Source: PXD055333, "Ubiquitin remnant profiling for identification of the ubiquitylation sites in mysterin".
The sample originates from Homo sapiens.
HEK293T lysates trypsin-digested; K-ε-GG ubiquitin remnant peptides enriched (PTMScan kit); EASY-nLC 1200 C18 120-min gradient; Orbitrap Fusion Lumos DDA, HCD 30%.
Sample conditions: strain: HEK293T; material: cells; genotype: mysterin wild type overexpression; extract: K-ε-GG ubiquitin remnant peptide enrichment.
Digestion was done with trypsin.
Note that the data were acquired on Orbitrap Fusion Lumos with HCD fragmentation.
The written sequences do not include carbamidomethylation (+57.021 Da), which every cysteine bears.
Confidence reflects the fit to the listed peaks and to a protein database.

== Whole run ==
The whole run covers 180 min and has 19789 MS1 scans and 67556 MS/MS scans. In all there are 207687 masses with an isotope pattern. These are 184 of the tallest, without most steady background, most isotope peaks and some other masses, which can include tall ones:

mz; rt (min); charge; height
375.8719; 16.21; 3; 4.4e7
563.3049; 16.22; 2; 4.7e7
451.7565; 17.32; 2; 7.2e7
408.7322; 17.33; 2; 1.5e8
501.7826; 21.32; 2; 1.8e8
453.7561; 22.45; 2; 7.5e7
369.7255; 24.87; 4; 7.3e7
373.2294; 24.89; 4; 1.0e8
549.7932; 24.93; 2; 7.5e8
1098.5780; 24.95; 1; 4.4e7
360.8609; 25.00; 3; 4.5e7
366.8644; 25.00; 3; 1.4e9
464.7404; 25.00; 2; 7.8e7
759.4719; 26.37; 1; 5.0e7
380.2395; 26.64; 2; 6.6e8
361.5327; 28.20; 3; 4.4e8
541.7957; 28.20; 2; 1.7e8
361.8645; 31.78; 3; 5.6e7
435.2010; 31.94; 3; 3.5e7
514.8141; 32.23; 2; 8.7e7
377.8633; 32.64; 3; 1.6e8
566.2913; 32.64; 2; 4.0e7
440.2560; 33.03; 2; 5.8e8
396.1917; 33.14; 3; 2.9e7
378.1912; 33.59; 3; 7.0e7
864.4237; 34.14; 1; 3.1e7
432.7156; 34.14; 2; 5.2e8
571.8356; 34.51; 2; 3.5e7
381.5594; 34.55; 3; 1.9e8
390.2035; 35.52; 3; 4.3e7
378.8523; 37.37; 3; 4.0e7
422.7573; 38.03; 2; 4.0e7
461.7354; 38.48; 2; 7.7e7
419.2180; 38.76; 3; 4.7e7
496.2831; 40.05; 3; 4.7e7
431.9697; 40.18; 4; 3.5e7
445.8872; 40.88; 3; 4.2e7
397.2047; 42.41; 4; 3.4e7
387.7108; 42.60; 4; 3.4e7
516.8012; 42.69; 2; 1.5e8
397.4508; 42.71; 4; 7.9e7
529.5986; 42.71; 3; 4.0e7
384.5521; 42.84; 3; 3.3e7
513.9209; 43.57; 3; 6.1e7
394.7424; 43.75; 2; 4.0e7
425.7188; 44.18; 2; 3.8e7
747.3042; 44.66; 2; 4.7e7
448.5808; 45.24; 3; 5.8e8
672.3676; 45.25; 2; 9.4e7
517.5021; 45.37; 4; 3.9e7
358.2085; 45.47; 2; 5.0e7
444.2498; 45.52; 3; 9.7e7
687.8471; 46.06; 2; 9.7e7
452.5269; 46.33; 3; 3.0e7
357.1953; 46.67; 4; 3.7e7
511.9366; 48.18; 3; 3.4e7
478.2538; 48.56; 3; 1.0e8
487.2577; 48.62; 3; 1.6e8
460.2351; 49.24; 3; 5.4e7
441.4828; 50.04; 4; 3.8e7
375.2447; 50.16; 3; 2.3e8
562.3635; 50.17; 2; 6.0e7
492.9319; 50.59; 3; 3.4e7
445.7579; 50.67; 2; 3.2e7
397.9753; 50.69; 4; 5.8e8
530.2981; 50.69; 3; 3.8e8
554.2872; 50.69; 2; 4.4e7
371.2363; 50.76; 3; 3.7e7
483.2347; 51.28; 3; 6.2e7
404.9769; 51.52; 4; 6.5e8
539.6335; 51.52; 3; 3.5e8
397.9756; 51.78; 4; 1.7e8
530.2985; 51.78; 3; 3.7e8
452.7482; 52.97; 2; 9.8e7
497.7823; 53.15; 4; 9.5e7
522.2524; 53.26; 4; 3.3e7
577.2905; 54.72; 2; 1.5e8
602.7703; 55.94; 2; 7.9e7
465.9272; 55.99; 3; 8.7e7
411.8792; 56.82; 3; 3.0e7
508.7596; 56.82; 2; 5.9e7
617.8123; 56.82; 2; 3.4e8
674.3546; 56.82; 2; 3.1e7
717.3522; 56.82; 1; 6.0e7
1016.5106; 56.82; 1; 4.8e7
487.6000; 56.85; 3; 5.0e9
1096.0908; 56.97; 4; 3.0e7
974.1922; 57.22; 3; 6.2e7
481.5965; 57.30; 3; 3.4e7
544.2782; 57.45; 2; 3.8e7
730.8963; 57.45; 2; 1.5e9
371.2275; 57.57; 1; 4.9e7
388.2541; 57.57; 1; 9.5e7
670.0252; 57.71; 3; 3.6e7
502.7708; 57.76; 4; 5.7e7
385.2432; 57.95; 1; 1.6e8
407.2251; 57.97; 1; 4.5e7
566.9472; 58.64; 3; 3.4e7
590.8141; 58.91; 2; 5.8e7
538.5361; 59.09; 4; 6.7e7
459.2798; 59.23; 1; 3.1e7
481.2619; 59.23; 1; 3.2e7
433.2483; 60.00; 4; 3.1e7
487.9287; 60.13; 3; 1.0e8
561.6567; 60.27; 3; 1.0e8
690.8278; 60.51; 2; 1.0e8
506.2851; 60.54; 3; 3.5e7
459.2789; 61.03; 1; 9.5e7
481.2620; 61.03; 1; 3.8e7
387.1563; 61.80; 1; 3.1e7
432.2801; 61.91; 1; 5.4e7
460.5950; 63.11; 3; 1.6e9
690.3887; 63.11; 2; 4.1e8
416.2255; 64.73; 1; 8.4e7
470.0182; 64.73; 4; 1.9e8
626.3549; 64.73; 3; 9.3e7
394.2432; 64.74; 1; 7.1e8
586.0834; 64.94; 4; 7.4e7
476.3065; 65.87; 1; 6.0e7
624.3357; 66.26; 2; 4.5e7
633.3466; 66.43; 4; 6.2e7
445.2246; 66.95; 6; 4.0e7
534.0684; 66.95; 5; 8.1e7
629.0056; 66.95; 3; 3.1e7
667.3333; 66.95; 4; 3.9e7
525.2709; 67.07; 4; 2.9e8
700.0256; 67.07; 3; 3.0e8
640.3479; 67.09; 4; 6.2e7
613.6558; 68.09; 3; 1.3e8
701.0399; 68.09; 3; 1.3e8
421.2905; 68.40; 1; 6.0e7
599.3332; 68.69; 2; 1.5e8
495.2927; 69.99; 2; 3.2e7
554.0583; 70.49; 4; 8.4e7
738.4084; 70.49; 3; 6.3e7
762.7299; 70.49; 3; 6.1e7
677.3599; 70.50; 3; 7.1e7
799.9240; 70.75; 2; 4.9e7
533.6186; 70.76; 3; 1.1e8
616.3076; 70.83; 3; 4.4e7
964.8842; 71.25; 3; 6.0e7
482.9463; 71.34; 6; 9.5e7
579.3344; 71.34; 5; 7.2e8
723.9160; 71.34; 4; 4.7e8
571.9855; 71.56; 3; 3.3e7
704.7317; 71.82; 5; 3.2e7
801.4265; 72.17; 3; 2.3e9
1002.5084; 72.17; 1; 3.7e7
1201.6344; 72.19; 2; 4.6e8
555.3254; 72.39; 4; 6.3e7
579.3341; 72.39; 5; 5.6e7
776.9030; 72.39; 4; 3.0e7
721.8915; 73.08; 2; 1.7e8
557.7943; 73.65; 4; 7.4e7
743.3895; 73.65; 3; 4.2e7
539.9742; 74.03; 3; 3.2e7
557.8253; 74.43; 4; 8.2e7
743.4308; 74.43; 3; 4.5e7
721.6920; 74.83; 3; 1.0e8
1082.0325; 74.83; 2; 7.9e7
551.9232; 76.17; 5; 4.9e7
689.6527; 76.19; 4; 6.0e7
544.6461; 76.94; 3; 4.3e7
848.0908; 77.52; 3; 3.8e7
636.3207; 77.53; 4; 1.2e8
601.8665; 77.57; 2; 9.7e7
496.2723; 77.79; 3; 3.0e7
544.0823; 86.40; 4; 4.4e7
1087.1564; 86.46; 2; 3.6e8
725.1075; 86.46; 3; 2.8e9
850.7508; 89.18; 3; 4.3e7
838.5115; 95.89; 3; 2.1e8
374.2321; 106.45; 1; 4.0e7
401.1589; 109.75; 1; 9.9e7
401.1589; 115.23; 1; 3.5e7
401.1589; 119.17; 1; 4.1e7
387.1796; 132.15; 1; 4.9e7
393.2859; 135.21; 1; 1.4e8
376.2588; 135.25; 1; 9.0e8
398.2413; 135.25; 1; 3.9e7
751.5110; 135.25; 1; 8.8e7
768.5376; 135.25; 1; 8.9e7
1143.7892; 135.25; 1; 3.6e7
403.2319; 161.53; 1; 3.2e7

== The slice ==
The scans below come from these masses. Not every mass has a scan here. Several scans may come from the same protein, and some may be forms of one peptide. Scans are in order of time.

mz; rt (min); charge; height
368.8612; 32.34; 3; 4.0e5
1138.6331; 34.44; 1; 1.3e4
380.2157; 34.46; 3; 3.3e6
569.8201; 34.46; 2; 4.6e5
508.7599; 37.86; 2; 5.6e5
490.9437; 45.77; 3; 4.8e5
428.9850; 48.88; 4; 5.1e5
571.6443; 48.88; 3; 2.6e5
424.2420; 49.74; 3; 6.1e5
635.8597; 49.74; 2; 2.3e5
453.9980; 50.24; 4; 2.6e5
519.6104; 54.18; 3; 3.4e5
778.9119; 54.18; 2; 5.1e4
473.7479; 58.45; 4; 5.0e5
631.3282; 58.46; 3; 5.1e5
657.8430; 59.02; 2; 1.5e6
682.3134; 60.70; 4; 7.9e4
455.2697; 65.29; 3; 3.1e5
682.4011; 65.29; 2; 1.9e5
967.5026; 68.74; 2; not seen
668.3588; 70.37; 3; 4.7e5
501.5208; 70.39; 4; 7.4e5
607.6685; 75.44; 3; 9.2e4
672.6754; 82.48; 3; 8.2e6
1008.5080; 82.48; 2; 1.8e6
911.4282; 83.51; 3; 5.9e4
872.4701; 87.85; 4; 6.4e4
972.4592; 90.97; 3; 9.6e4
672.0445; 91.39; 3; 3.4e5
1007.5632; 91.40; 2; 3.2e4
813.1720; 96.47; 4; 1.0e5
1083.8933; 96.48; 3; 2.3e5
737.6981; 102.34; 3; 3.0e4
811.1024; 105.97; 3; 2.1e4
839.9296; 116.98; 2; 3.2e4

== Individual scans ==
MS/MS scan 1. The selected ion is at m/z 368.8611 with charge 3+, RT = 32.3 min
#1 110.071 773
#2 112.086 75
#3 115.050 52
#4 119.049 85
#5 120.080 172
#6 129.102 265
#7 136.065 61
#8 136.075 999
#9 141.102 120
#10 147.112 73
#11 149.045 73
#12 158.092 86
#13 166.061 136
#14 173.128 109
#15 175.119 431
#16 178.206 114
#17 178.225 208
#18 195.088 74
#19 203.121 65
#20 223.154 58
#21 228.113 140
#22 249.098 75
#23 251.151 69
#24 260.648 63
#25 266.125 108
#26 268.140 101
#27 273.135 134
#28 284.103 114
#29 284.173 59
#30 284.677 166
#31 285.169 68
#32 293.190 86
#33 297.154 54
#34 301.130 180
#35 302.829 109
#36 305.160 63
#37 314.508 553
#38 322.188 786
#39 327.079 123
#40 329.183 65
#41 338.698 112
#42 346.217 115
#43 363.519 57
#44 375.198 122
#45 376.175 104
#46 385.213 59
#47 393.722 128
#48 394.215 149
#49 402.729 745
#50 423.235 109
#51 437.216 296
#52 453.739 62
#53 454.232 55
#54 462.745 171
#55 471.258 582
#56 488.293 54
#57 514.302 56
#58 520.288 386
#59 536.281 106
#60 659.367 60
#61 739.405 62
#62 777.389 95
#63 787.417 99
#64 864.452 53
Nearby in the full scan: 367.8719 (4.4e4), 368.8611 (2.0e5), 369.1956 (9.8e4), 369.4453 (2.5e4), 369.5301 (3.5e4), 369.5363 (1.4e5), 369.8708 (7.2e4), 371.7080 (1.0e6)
Peaks accounted for:
y1+ 175.119
y2+ 322.188
y3+ 423.235
y4+ 520.288
y4++ 260.648
y5++ 338.698
y6++ 402.729
y7++ 471.258
y7+++ 314.508
b2+ 301.130
y1-NH3+ 158.092
y2-NH3+ 305.160
y5-NH3+ 659.367
y6-NH3+ 787.417
y6-H2O++ 393.722
y6-NH3++ 394.215
y7-NH3++ 462.745
a2+ 273.135
internal HQ 266.125
internal QR 285.169
imm(H) 110.071
imm(R-NH3) 112.086
imm(F) 120.080
imm(Y) 136.075
Candidate sequences:
1. YHQRPTFR: 0.99

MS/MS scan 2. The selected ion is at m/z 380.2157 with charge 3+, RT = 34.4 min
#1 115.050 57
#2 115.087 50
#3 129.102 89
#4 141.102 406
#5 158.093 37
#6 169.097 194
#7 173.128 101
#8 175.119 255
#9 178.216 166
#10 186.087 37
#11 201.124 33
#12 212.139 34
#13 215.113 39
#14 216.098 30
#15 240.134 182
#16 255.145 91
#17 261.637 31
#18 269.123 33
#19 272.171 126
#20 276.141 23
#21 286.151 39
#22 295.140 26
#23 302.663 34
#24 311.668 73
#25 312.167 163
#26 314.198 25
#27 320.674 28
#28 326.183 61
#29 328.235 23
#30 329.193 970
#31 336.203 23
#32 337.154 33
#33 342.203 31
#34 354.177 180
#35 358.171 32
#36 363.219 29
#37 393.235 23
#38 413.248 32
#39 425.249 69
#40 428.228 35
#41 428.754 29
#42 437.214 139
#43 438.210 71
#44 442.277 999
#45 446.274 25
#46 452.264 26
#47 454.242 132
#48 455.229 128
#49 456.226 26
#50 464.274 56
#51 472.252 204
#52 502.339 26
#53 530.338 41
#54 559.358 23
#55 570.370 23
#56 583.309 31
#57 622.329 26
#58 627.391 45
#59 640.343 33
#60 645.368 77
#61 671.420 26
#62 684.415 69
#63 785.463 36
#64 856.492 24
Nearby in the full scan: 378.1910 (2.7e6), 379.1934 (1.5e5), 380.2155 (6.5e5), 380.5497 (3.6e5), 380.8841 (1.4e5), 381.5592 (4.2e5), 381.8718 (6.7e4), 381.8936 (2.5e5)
Peaks accounted for:
y1+ 175.119
y2+ 272.171
y3+ 329.193
y4+ 442.277
y5+ 684.415
y6+ 785.463
y6++ 393.235
b2+ 169.097
b3+ 240.134
b4+ 354.177
b5+ 455.229
y1-NH3+ 158.093
y2-NH3+ 255.145
y3-NH3+ 312.167
y4-NH3+ 425.249
b4-NH3+ 337.154
b5-H2O+ 437.214
a2+ 141.102
a3+ 212.139
a4+ 326.183
internal AN 186.087
internal NT 216.098
internal AANT 358.171
internal K[GG]IG 413.248
Candidate sequences:
1. PAANTK[GG]IGPR: 0.99

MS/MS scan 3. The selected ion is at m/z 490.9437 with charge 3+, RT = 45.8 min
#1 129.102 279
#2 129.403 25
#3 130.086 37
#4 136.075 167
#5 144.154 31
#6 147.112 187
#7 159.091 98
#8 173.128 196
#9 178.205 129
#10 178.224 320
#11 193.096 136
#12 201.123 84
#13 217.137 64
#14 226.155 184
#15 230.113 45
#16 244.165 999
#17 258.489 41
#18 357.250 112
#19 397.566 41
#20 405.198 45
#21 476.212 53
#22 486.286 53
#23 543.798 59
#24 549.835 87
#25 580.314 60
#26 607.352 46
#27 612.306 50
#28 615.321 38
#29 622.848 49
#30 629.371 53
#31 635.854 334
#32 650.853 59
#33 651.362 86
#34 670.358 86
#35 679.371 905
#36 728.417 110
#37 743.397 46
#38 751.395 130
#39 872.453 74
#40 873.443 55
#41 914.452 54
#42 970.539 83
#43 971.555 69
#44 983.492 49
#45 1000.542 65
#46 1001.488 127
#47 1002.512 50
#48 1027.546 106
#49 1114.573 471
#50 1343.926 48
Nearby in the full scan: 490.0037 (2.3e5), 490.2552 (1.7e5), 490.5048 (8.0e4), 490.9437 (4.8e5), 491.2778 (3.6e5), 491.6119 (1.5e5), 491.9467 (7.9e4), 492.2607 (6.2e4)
Peaks accounted for:
y1+ 147.112
y2+ 244.165
y3+ 357.250
y4+ 486.286
y6+ 728.417
y8++ 549.835
y10++ 635.854
y11++ 679.371
b2+ 201.123
b6+ 743.397
b9+ 1114.573
y1-H2O+ 129.102
y1-NH3+ 130.086
y2-H2O+ 226.155
y11-H2O++ 670.358
a2+ 173.128
Candidate sequences:
1. ISGDKK[GG]LEEIPK: 0.70
2. ISGDK[GG]KLEEIPK: 0.30
The peaks do not settle the modification site.

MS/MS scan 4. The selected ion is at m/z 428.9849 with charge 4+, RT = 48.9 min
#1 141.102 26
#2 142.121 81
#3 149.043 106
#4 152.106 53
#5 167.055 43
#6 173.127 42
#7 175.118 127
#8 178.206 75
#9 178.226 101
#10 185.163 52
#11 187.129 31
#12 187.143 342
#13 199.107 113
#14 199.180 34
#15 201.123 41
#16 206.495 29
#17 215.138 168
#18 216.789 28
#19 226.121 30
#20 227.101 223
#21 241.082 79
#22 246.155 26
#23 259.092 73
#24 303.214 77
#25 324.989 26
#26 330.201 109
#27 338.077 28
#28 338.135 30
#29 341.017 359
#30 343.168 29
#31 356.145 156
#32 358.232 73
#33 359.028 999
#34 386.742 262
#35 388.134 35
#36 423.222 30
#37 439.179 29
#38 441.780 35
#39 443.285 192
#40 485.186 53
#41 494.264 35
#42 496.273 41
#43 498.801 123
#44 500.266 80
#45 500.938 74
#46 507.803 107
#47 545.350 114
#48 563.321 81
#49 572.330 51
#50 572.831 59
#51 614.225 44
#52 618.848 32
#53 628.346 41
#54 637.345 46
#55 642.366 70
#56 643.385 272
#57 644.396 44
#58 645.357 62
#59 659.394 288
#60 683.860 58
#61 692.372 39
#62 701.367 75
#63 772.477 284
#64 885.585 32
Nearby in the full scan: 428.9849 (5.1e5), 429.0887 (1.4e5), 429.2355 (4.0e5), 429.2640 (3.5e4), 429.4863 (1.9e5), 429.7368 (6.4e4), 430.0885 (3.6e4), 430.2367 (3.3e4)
Peaks accounted for:
y1+ 175.118
y2+ 303.214
y3+ 545.350
y4+ 659.394
y4++ 330.201
y5+ 772.477
y5++ 386.742
y6++ 443.285
y7++ 507.803
y8++ 572.330
y10++ 701.367
y11+++ 500.266
b2+ 215.138
y4-NH3+ 642.366
y7-H2O++ 498.801
y8-H2O++ 563.321
y10-H2O++ 692.372
b4-H2O+ 423.222
a2+ 187.143
internal TP 199.107
internal PE 227.101
internal EE-H2O 241.082
internal EE 259.092
internal PEE-H2O 338.135
internal PEE 356.145
internal EEE 388.134
internal PEEE 485.186
internal PEEEE 614.225
y8++ iso1 572.831
Candidate sequences:
1. LTPEEEEILNK[GG]KR: 0.95

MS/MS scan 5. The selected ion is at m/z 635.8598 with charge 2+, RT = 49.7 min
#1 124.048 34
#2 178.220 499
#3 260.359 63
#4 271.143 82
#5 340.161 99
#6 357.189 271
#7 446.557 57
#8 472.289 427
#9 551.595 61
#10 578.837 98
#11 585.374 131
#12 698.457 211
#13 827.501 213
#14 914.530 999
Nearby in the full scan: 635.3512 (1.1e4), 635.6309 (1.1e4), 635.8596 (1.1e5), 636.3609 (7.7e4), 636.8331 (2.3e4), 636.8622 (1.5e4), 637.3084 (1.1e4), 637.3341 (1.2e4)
Peaks accounted for:
y4+ 472.289
y5+ 585.374
y6+ 698.457
y7+ 827.501
y8+ 914.530
y9++ 578.837
b2+ 357.189
b2-NH3+ 340.161
Candidate sequences:
1. NK[GG]SELLPTVR: 0.99

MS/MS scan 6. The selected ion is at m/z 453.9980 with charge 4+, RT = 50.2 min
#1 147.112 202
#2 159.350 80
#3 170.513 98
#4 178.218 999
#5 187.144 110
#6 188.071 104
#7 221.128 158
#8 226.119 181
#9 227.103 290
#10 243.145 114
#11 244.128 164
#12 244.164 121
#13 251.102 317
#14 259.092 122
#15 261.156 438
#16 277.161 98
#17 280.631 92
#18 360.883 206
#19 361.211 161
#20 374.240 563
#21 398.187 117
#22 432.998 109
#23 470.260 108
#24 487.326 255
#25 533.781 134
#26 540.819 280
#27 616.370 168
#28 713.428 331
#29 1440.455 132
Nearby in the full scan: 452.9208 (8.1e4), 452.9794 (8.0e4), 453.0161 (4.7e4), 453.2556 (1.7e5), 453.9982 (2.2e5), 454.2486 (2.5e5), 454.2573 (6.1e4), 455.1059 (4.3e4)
Peaks accounted for:
y1+ 147.112
y2+ 261.156
y3+ 374.240
y4+ 487.326
y4++ 244.164
y5+ 616.370
b6+ 713.428
b8++ 470.260
y2-H2O+ 243.145
y2-NH3+ 244.128
Candidate sequences:
1. KGAK[GG]LTPEEEEILNK: 0.70
2. K[GG]GAKLTPEEEEILNK: 0.25
The peaks do not settle the modification site.

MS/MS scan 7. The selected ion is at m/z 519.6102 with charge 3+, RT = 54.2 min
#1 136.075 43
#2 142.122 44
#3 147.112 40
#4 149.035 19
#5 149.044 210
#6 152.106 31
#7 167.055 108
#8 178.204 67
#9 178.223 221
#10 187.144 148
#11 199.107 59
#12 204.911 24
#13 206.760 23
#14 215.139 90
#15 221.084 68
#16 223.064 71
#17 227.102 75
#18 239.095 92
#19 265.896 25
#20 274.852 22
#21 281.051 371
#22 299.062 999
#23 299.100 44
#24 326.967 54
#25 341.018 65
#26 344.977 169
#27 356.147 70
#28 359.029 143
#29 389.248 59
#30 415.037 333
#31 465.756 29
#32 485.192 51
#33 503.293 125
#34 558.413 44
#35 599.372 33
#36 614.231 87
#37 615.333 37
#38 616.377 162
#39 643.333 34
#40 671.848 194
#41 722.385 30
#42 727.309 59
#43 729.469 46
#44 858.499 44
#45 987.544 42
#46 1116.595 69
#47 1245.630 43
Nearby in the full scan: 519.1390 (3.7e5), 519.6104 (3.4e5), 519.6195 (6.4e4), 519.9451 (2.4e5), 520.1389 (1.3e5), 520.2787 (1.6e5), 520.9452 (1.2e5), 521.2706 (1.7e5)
Against scan 4, this peptide measures about 156.10 Da lighter. The peaks in common include scan 4's b2+. Moved by the same mass: that scan's y2+ to 147.112 (y1+ here), y3+ to 389.248 (y2+ here), y4+ to 503.293 (y3+ here), y5+ to 616.377 (y4+ here).
Peaks accounted for:
y1+ 147.112
y2+ 389.248
y3+ 503.293
y4+ 616.377
y5+ 729.469
y6+ 858.499
y7+ 987.544
y8+ 1116.595
y9+ 1245.630
y10++ 671.848
b2+ 215.139
a2+ 187.144
internal PEE 356.147
internal PEEEE 614.231
internal PEEEEI 727.309
Candidate sequences:
1. LTPEEEEILNK[GG]K: 0.98

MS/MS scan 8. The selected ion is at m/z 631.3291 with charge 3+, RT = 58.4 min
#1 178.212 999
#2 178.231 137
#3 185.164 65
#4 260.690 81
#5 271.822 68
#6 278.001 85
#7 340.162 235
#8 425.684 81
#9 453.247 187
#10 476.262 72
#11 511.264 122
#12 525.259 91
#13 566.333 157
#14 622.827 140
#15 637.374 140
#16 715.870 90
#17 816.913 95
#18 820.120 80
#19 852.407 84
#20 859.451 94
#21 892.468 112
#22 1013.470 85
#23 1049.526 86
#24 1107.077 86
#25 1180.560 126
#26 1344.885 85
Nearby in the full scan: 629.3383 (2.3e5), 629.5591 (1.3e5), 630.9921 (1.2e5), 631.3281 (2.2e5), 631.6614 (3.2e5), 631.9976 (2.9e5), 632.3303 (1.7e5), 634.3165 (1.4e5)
Peaks accounted for:
y4+ 511.264
y8+ 1013.470
b3+ 340.162
b4+ 453.247
b5+ 566.333
b6+ 637.374
b13++ 816.913
Candidate sequences:
1. TTHLIAK[GG]EEMIHNLQ: 0.99

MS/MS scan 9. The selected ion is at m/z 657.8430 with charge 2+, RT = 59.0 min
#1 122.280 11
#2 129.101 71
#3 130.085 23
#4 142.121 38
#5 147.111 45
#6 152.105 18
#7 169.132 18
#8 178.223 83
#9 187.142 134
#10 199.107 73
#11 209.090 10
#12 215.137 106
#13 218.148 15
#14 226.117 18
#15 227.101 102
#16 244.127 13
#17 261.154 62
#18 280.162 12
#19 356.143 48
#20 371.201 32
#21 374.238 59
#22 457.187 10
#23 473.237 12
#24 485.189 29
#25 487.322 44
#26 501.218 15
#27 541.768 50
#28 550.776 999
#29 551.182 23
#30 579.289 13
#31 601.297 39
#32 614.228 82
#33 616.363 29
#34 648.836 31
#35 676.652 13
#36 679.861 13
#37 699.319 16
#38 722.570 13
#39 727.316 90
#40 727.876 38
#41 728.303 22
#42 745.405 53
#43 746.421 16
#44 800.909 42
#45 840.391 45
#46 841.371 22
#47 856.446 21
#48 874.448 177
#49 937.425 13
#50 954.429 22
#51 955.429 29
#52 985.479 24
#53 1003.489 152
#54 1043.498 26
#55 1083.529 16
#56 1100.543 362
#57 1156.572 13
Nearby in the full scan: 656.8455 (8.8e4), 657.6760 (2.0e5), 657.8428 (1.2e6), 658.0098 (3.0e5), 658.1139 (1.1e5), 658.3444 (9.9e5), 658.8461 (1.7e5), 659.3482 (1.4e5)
Compared with scan 7, the neutral mass is about 242.14 Da lighter. Shared peaks include that scan's b2+ and y1+. Shifted by that mass: scan 7's y3+ to 261.154 (y2+ here), y4+ to 374.238 (y3+ here), y5+ to 487.322 (y4+ here), y6+ to 616.363 (y5+ here), y7+ to 745.405 (y6+ here).
Peaks accounted for:
y1+ 147.111
y2+ 261.154
y3+ 374.238
y4+ 487.322
y5+ 616.363
y6+ 745.405
y7+ 874.448
y8+ 1003.489
y9+ 1100.543
y9++ 550.776
y10++ 601.297
b2+ 215.137
b6+ 699.319
y1-H2O+ 129.101
y1-NH3+ 130.085
y2-NH3+ 244.127
y8-H2O+ 985.479
y9-H2O++ 541.768
a2+ 187.142
p-H2O++ 648.836
internal TP 199.107
internal PE-H2O 209.090
internal PE 227.101
internal PEE 356.143
internal TPEE 457.187
internal EEEI 501.218
internal PEEEE 614.228
Candidate sequences:
1. LTPEEEEILNK: 0.99

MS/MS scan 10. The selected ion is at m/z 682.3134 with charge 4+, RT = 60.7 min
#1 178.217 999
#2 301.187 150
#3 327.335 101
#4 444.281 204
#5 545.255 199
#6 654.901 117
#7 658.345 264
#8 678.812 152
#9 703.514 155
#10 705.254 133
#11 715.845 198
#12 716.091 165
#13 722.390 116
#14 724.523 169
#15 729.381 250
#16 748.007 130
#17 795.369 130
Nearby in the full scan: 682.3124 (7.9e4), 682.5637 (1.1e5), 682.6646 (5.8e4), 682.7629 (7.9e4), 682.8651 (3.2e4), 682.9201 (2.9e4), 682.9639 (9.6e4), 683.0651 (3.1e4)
Peaks accounted for:
y11++ 658.345
y12++ 722.390
Candidate sequences:
1. M[Oxidation]HQSAM[Oxidation]YELCQGMHQISLQFVR: 0.25
2. M[Oxidation]HQSAMYELCQGM[Oxidation]HQISLQFVR: 0.05
3. something else: 0.70
The peaks do not settle the modification site.

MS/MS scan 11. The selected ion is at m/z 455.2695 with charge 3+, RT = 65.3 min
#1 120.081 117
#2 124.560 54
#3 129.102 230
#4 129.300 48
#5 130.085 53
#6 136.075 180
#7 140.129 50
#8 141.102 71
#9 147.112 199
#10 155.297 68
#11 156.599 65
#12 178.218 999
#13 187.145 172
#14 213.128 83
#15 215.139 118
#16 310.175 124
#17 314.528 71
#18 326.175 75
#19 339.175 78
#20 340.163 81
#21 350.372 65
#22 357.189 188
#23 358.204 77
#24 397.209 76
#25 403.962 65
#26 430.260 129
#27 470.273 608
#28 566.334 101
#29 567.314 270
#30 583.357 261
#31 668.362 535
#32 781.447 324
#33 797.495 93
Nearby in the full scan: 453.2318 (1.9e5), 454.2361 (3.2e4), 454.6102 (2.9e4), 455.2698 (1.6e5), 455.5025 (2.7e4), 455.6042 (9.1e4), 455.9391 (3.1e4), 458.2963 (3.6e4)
Peaks accounted for:
y1+ 147.112
y2+ 310.175
y3+ 397.209
y5+ 567.314
y6+ 668.362
y7+ 781.447
b2+ 357.189
b3+ 470.273
b4+ 583.357
b6+ 797.495
y1-H2O+ 129.102
y1-NH3+ 130.085
y6-NH3++ 326.175
b2-H2O+ 339.175
b2-NH3+ 340.163
b4-NH3+ 566.334
internal LT-CO 187.145
internal LT 215.139
imm(Y) 136.075
Candidate sequences:
1. K[GG]NILLTIGSYK: 0.99

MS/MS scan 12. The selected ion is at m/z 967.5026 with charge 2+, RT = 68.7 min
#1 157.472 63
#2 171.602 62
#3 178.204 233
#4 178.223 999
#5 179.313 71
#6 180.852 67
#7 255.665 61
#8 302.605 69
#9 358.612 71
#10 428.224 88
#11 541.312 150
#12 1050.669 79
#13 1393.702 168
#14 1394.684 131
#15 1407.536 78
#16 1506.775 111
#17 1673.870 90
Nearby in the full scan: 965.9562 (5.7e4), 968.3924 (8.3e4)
Peaks accounted for:
y12+ 1393.702
y13+ 1506.775
b3+ 428.224
b4+ 541.312
Candidate sequences:
1. NAK[GG]ISSLLEEQFQQGK: 0.60
2. something else: 0.40

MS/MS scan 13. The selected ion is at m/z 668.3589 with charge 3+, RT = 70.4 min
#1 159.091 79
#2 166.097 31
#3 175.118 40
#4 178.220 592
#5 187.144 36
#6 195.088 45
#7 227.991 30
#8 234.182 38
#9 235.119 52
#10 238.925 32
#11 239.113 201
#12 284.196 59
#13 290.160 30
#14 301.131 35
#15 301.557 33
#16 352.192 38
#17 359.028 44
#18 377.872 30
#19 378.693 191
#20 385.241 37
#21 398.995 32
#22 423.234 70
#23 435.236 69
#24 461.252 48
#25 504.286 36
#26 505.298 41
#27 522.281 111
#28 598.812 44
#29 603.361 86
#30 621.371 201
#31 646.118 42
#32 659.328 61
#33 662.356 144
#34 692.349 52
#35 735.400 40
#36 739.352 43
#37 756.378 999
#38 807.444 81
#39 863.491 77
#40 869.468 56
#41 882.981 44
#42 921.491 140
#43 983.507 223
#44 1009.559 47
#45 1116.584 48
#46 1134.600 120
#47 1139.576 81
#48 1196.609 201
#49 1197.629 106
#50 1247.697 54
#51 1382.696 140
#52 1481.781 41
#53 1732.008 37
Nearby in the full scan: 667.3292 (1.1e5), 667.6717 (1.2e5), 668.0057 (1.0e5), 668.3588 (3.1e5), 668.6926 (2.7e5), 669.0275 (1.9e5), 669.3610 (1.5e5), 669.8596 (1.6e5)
Peaks accounted for:
y1+ 175.118
y3+ 435.236
y5+ 659.328
y6+ 756.378
y6++ 378.693
y7+ 869.468
y8+ 983.507
y10+ 1139.576
y11+ 1196.609
y11++ 598.812
y12+ 1382.696
y16++ 882.981
b2+ 239.113
b3+ 352.192
b4+ 423.234
b6+ 621.371
b7+ 807.444
b9+ 921.491
b9++ 461.252
b11+ 1134.600
b12+ 1247.697
b14+ 1481.781
y6-NH3+ 739.352
b5-H2O+ 504.286
b6-H2O+ 603.361
b11-H2O+ 1116.584
p-H2O+++ 662.356
internal PH 235.119
internal IAV 284.196
internal WGG 301.131
internal TIAV 385.241
imm(W) 159.091
Candidate sequences:
1. HTIAVVWGGVNIPHSPYR: 0.99

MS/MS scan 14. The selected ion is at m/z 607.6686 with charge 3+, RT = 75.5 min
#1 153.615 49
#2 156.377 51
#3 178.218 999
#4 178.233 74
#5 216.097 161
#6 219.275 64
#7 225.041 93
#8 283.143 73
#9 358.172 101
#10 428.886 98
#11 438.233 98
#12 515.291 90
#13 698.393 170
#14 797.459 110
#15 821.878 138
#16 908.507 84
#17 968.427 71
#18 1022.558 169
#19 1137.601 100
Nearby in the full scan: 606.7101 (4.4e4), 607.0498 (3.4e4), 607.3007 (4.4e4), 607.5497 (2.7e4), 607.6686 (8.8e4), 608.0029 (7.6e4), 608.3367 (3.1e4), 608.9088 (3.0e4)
Peaks accounted for:
y4+ 438.233
y6+ 698.393
y7+ 797.459
y9+ 1022.558
y10+ 1137.601
b2+ 216.097
Candidate sequences:
1. SQLLK[GG]DPQVLFAGYK: 0.90

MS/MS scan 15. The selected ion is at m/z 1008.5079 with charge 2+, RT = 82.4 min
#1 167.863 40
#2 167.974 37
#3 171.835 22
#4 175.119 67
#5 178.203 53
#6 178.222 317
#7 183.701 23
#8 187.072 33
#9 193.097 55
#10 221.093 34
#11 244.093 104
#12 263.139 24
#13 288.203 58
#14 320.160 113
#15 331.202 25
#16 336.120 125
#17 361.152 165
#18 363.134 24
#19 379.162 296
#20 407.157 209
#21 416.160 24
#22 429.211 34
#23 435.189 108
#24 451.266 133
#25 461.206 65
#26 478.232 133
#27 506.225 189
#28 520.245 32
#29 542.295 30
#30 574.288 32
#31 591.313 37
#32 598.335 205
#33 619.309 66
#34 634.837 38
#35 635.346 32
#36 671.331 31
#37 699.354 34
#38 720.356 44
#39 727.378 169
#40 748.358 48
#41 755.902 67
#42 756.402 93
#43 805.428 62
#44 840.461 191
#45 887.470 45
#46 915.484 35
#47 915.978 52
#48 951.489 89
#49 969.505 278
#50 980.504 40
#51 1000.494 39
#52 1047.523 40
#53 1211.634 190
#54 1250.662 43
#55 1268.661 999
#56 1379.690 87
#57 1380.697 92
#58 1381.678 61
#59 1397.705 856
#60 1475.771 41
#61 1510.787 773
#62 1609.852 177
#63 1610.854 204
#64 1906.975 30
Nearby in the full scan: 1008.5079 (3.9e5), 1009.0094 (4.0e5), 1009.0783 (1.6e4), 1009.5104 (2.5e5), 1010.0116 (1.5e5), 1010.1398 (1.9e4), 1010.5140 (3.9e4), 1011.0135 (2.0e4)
Peaks accounted for:
y1+ 175.119
y2+ 288.203
y3+ 451.266
y4+ 598.335
y5+ 727.378
y6+ 840.461
y7+ 969.505
y8+ 1211.634
y9+ 1268.661
y9++ 634.837
y10+ 1397.705
y10++ 699.354
y11+ 1510.787
y11++ 755.902
y12+ 1609.852
y12++ 805.428
y14++ 915.484
b2+ 187.072
b3+ 244.093
b4+ 407.157
b5+ 506.225
b6+ 619.309
b7+ 748.358
b9+ 1047.523
y7-H2O+ 951.489
y9-H2O+ 1250.662
y10-H2O+ 1379.690
y10-NH3+ 1380.697
a4+ 379.162
a5+ 478.232
a6+ 591.313
a7+ 720.356
internal GY-CO 193.097
internal GY 221.093
internal YV 263.139
internal GYV 320.160
internal DGY 336.120
internal EGK[GG] 429.211
internal DGYV 435.189
internal LEGK[GG] 542.295
y11++ iso1 756.402
y14++ iso1 915.978
y12+ iso1 1610.854
Candidate sequences:
1. ADGYVLEGK[GG]ELEFYLR: 0.99

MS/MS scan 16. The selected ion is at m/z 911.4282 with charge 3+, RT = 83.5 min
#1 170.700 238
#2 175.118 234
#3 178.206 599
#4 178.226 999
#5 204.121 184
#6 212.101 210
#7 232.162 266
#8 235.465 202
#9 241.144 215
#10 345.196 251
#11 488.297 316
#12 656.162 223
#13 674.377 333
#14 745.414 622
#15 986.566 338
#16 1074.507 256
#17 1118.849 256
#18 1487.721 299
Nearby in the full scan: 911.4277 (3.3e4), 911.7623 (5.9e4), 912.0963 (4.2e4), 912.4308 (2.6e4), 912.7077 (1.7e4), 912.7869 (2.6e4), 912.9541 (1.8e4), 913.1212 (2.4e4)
Peaks accounted for:
y1+ 175.118
y3+ 488.297
y4+ 674.377
y5+ 745.414
y7+ 986.566
b3-H2O+ 212.101
Candidate sequences:
1. ASASGFADFTSFGNEEQQLAWAK[GG]R: 0.60
2. something else: 0.40

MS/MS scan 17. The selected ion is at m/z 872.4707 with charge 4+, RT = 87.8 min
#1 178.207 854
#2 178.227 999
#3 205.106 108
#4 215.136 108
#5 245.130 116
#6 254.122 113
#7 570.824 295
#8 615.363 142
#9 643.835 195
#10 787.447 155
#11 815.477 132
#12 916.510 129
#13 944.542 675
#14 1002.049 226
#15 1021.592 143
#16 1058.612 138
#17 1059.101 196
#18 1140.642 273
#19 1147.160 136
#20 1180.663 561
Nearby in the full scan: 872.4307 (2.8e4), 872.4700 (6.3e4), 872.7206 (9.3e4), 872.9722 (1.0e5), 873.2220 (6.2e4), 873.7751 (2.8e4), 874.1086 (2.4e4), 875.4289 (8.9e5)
Peaks accounted for:
y4+ 615.363
y6+ 815.477
y9+ 1140.642
y9++ 570.824
y16++ 944.542
y17++ 1002.049
y18++ 1058.612
y20++ 1180.663
y20+++ 787.447
internal PF 245.130
Candidate sequences:
1. LVQN[Deamidated]GTEPSSLPFLDPNARPLVPEVSIK[GG]TPR: 0.55
2. something else: 0.45

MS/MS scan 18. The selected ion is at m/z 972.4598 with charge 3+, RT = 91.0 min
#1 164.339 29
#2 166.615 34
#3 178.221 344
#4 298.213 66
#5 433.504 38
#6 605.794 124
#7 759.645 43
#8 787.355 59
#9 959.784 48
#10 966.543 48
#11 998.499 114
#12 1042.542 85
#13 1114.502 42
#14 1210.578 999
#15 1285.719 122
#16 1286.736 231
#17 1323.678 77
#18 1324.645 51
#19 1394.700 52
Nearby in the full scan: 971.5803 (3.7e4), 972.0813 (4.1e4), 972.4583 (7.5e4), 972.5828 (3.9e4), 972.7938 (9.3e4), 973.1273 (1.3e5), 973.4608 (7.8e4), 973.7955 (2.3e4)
Peaks accounted for:
y8+ 998.499
y10+ 1210.578
y10++ 605.794
y12+ 1394.700
b6+ 787.355
Candidate sequences:
1. GTK[GG]QEEFESIEEALPDTDVLYMTR: 0.60
2. something else: 0.40

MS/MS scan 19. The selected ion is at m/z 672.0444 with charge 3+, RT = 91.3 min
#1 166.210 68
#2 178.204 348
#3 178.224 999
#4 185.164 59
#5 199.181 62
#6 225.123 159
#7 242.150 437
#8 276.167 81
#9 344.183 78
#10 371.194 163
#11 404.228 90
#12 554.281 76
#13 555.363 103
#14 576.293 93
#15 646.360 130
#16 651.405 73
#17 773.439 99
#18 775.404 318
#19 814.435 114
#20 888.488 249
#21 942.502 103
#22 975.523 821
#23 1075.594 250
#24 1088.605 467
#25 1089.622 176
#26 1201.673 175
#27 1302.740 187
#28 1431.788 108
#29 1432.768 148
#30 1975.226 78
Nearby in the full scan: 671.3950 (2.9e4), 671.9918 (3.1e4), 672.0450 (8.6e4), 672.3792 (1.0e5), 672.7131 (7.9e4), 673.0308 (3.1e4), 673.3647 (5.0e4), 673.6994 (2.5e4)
Peaks accounted for:
y2+ 276.167
y3+ 404.228
y4+ 646.360
y5+ 775.404
y6+ 888.488
y7+ 975.523
y8+ 1088.605
y9+ 1201.673
y10+ 1302.740
y11+ 1431.788
b2+ 242.150
b3+ 371.194
y15-NH3++ 942.502
b2-NH3+ 225.123
internal IET 344.183
Candidate sequences:
1. LQEVIETLLSLEK[GG]QTR: 0.99

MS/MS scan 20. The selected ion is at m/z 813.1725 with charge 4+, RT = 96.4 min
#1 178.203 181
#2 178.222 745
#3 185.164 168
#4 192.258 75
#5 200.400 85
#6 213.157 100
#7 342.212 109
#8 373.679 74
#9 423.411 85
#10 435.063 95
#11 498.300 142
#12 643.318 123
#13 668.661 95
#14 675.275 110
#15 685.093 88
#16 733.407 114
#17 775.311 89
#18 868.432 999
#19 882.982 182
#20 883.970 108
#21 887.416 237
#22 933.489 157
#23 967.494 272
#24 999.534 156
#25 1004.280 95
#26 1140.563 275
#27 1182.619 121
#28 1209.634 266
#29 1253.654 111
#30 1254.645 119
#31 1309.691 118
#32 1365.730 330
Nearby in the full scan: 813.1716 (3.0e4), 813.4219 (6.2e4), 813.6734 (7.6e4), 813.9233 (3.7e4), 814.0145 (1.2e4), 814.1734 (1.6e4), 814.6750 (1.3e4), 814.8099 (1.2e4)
Peaks accounted for:
y5+ 643.318
y7+ 868.432
y8+ 967.494
y9+ 1209.634
y11+ 1365.730
y16++ 882.982
y17++ 933.489
b2+ 213.157
b8+ 887.416
b11+ 1140.563
b12+ 1253.654
b23-H2O++ 1182.619
a2+ 185.164
internal VK[GG] 342.212
internal VGVK[GG] 498.300
Candidate sequences:
1. VIMGEEVEPVGLMTGSGVVGVK[GG]VPQFSFSR: 0.90

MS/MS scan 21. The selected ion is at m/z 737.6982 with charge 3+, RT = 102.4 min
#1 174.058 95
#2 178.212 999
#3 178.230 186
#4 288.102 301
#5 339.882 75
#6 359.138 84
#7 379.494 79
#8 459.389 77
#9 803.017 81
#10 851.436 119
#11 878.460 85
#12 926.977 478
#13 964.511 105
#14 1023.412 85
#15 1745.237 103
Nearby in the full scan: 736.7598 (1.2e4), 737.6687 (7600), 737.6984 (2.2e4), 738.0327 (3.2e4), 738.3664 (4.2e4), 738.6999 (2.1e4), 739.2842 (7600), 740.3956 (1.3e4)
Peaks accounted for:
y6+ 851.436
y7+ 964.511
y14++ 878.460
y15++ 926.977
b1+ 174.058
b2+ 288.102
b3+ 359.138
Candidate sequences:
1. [Acetyl]-MNAPPAFESFLLFEGEK[GG]K: 0.85
2. something else: 0.15

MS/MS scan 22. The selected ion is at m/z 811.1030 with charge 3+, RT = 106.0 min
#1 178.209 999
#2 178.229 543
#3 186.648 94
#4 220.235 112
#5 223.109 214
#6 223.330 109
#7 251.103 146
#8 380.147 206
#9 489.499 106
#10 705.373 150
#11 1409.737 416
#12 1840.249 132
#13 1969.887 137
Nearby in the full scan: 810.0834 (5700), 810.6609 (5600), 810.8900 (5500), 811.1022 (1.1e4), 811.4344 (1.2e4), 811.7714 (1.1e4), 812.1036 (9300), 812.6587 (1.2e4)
Peaks accounted for:
y12+ 1409.737
y12++ 705.373
b2+ 251.103
b3+ 380.147
a2+ 223.109
Candidate sequences:
1. SYELGVLFLPSAFGLDSFK[GG]VK: 0.50
2. SYELGVLFLPSAFGLDSFKVK[GG]: 0.05
3. something else: 0.45
The peaks do not settle the modification site.

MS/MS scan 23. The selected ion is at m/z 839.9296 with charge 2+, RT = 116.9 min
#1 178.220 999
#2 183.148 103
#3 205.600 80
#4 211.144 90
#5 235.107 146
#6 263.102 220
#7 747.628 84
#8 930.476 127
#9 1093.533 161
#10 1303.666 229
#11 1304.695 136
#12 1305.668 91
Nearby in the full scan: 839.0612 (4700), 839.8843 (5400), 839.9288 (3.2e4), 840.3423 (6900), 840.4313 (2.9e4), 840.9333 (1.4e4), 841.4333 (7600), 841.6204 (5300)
Peaks accounted for:
y9+ 930.476
b2+ 235.107
b14+ 1305.668
Candidate sequences:
1. YAKGGKGSAVPSDSQAR: 0.60
2. something else: 0.40

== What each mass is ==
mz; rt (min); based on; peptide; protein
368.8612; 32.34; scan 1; YHQRPTFR; FLNB
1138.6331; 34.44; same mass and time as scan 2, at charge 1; PAANTK[GG]IGPR; RPS8
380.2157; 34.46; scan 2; PAANTK[GG]IGPR; RPS8
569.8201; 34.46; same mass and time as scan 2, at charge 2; PAANTK[GG]IGPR; RPS8
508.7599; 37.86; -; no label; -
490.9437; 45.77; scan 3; ISGDKK[GG]LEEIPK (site uncertain); PSMD12
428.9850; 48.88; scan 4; LTPEEEEILNK[GG]KR; RPS8
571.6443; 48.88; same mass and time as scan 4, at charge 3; LTPEEEEILNK[GG]KR; RPS8
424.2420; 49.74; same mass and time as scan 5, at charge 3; NK[GG]SELLPTVR; CAD
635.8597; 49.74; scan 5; NK[GG]SELLPTVR; CAD
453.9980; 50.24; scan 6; KGAK[GG]LTPEEEEILNK (site uncertain); RPS8
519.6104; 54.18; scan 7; LTPEEEEILNK[GG]K; RPS8
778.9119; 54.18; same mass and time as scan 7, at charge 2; LTPEEEEILNK[GG]K; RPS8
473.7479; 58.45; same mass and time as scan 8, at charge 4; TTHLIAK[GG]EEMIHNLQ; PSMD12
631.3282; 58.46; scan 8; TTHLIAK[GG]EEMIHNLQ; PSMD12
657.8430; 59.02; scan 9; LTPEEEEILNK; RPS8
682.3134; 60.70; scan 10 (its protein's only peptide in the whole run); M[Oxidation]HQSAM[Oxidation]YELCQGMHQISLQFVR (only a guess); NR3C2, if the peptide is right (rests on one peptide)
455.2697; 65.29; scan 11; K[GG]NILLTIGSYK; CAD
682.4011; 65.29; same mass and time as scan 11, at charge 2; K[GG]NILLTIGSYK; CAD
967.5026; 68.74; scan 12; NAK[GG]ISSLLEEQFQQGK (uncertain); RPS8, if the peptide is right
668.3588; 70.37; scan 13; HTIAVVWGGVNIPHSPYR; FLNB
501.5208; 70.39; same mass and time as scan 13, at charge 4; HTIAVVWGGVNIPHSPYR; FLNB
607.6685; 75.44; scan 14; SQLLK[GG]DPQVLFAGYK; POLR2J (or a close relative)
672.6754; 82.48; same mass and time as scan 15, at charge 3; ADGYVLEGK[GG]ELEFYLR; RPS8
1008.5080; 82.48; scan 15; ADGYVLEGK[GG]ELEFYLR; RPS8
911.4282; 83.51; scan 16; ASASGFADFTSFGNEEQQLAWAK[GG]R (uncertain); EPS15L1, if the peptide is right
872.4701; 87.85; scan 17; LVQN[Deamidated]GTEPSSLPFLDPNARPLVPEVSIK[GG]TPR (uncertain); CAD, if the peptide is right
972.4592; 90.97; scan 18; GTK[GG]QEEFESIEEALPDTDVLYMTR (uncertain); CAD, if the peptide is right
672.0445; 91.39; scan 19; LQEVIETLLSLEK[GG]QTR; PSMD12
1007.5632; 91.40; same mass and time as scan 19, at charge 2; LQEVIETLLSLEK[GG]QTR; PSMD12
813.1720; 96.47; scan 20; VIMGEEVEPVGLMTGSGVVGVK[GG]VPQFSFSR; CAD
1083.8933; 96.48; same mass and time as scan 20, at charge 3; VIMGEEVEPVGLMTGSGVVGVK[GG]VPQFSFSR; CAD
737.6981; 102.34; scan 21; [Acetyl]-MNAPPAFESFLLFEGEK[GG]K; POLR2J
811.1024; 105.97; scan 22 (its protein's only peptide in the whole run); SYELGVLFLPSAFGLDSFK[GG]VK (uncertain); TDP1, if the peptide is right (rests on one peptide)
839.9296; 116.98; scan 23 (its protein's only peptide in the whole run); YAKGGKGSAVPSDSQAR (uncertain); SSBP4, if the peptide is right (rests on one peptide)

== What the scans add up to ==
- Scans 1 and 13: 2 peptides of Filamin-B (FLNB, O75369). These scans cover residues 66-73 and 716-733 of its 2602 residues.
- Scans 2, 4, 6, 7, 9 and 15: 6 peptides of Small ribosomal subunit protein eS8 (RPS8, P62241). These scans cover residues 32-41, 125-141 and 185-200 of its 208 residues. Scan 12 may belong here too.
- Scans 3, 8 and 19: 3 peptides of 26S proteasome non-ATPase regulatory subunit 12 (PSMD12, O00232). These scans cover residues 40-55, 290-301 and 442-456 of its 456 residues.
- Scans 5, 11 and 20: 3 peptides of Multifunctional protein CAD (CAD, P27708). These scans cover residues 1241-1270 and 1313-1333 of its 2225 residues. Scans 17 and 18 may belong here too.
- Scans 14 and 21: 2 peptides of DNA-directed RNA polymerase II subunit RPB11-a (POLR2J, P52435). These scans cover residues 1-18 and 48-62 of its 117 residues. 1 of the peptides could also come from a close relative.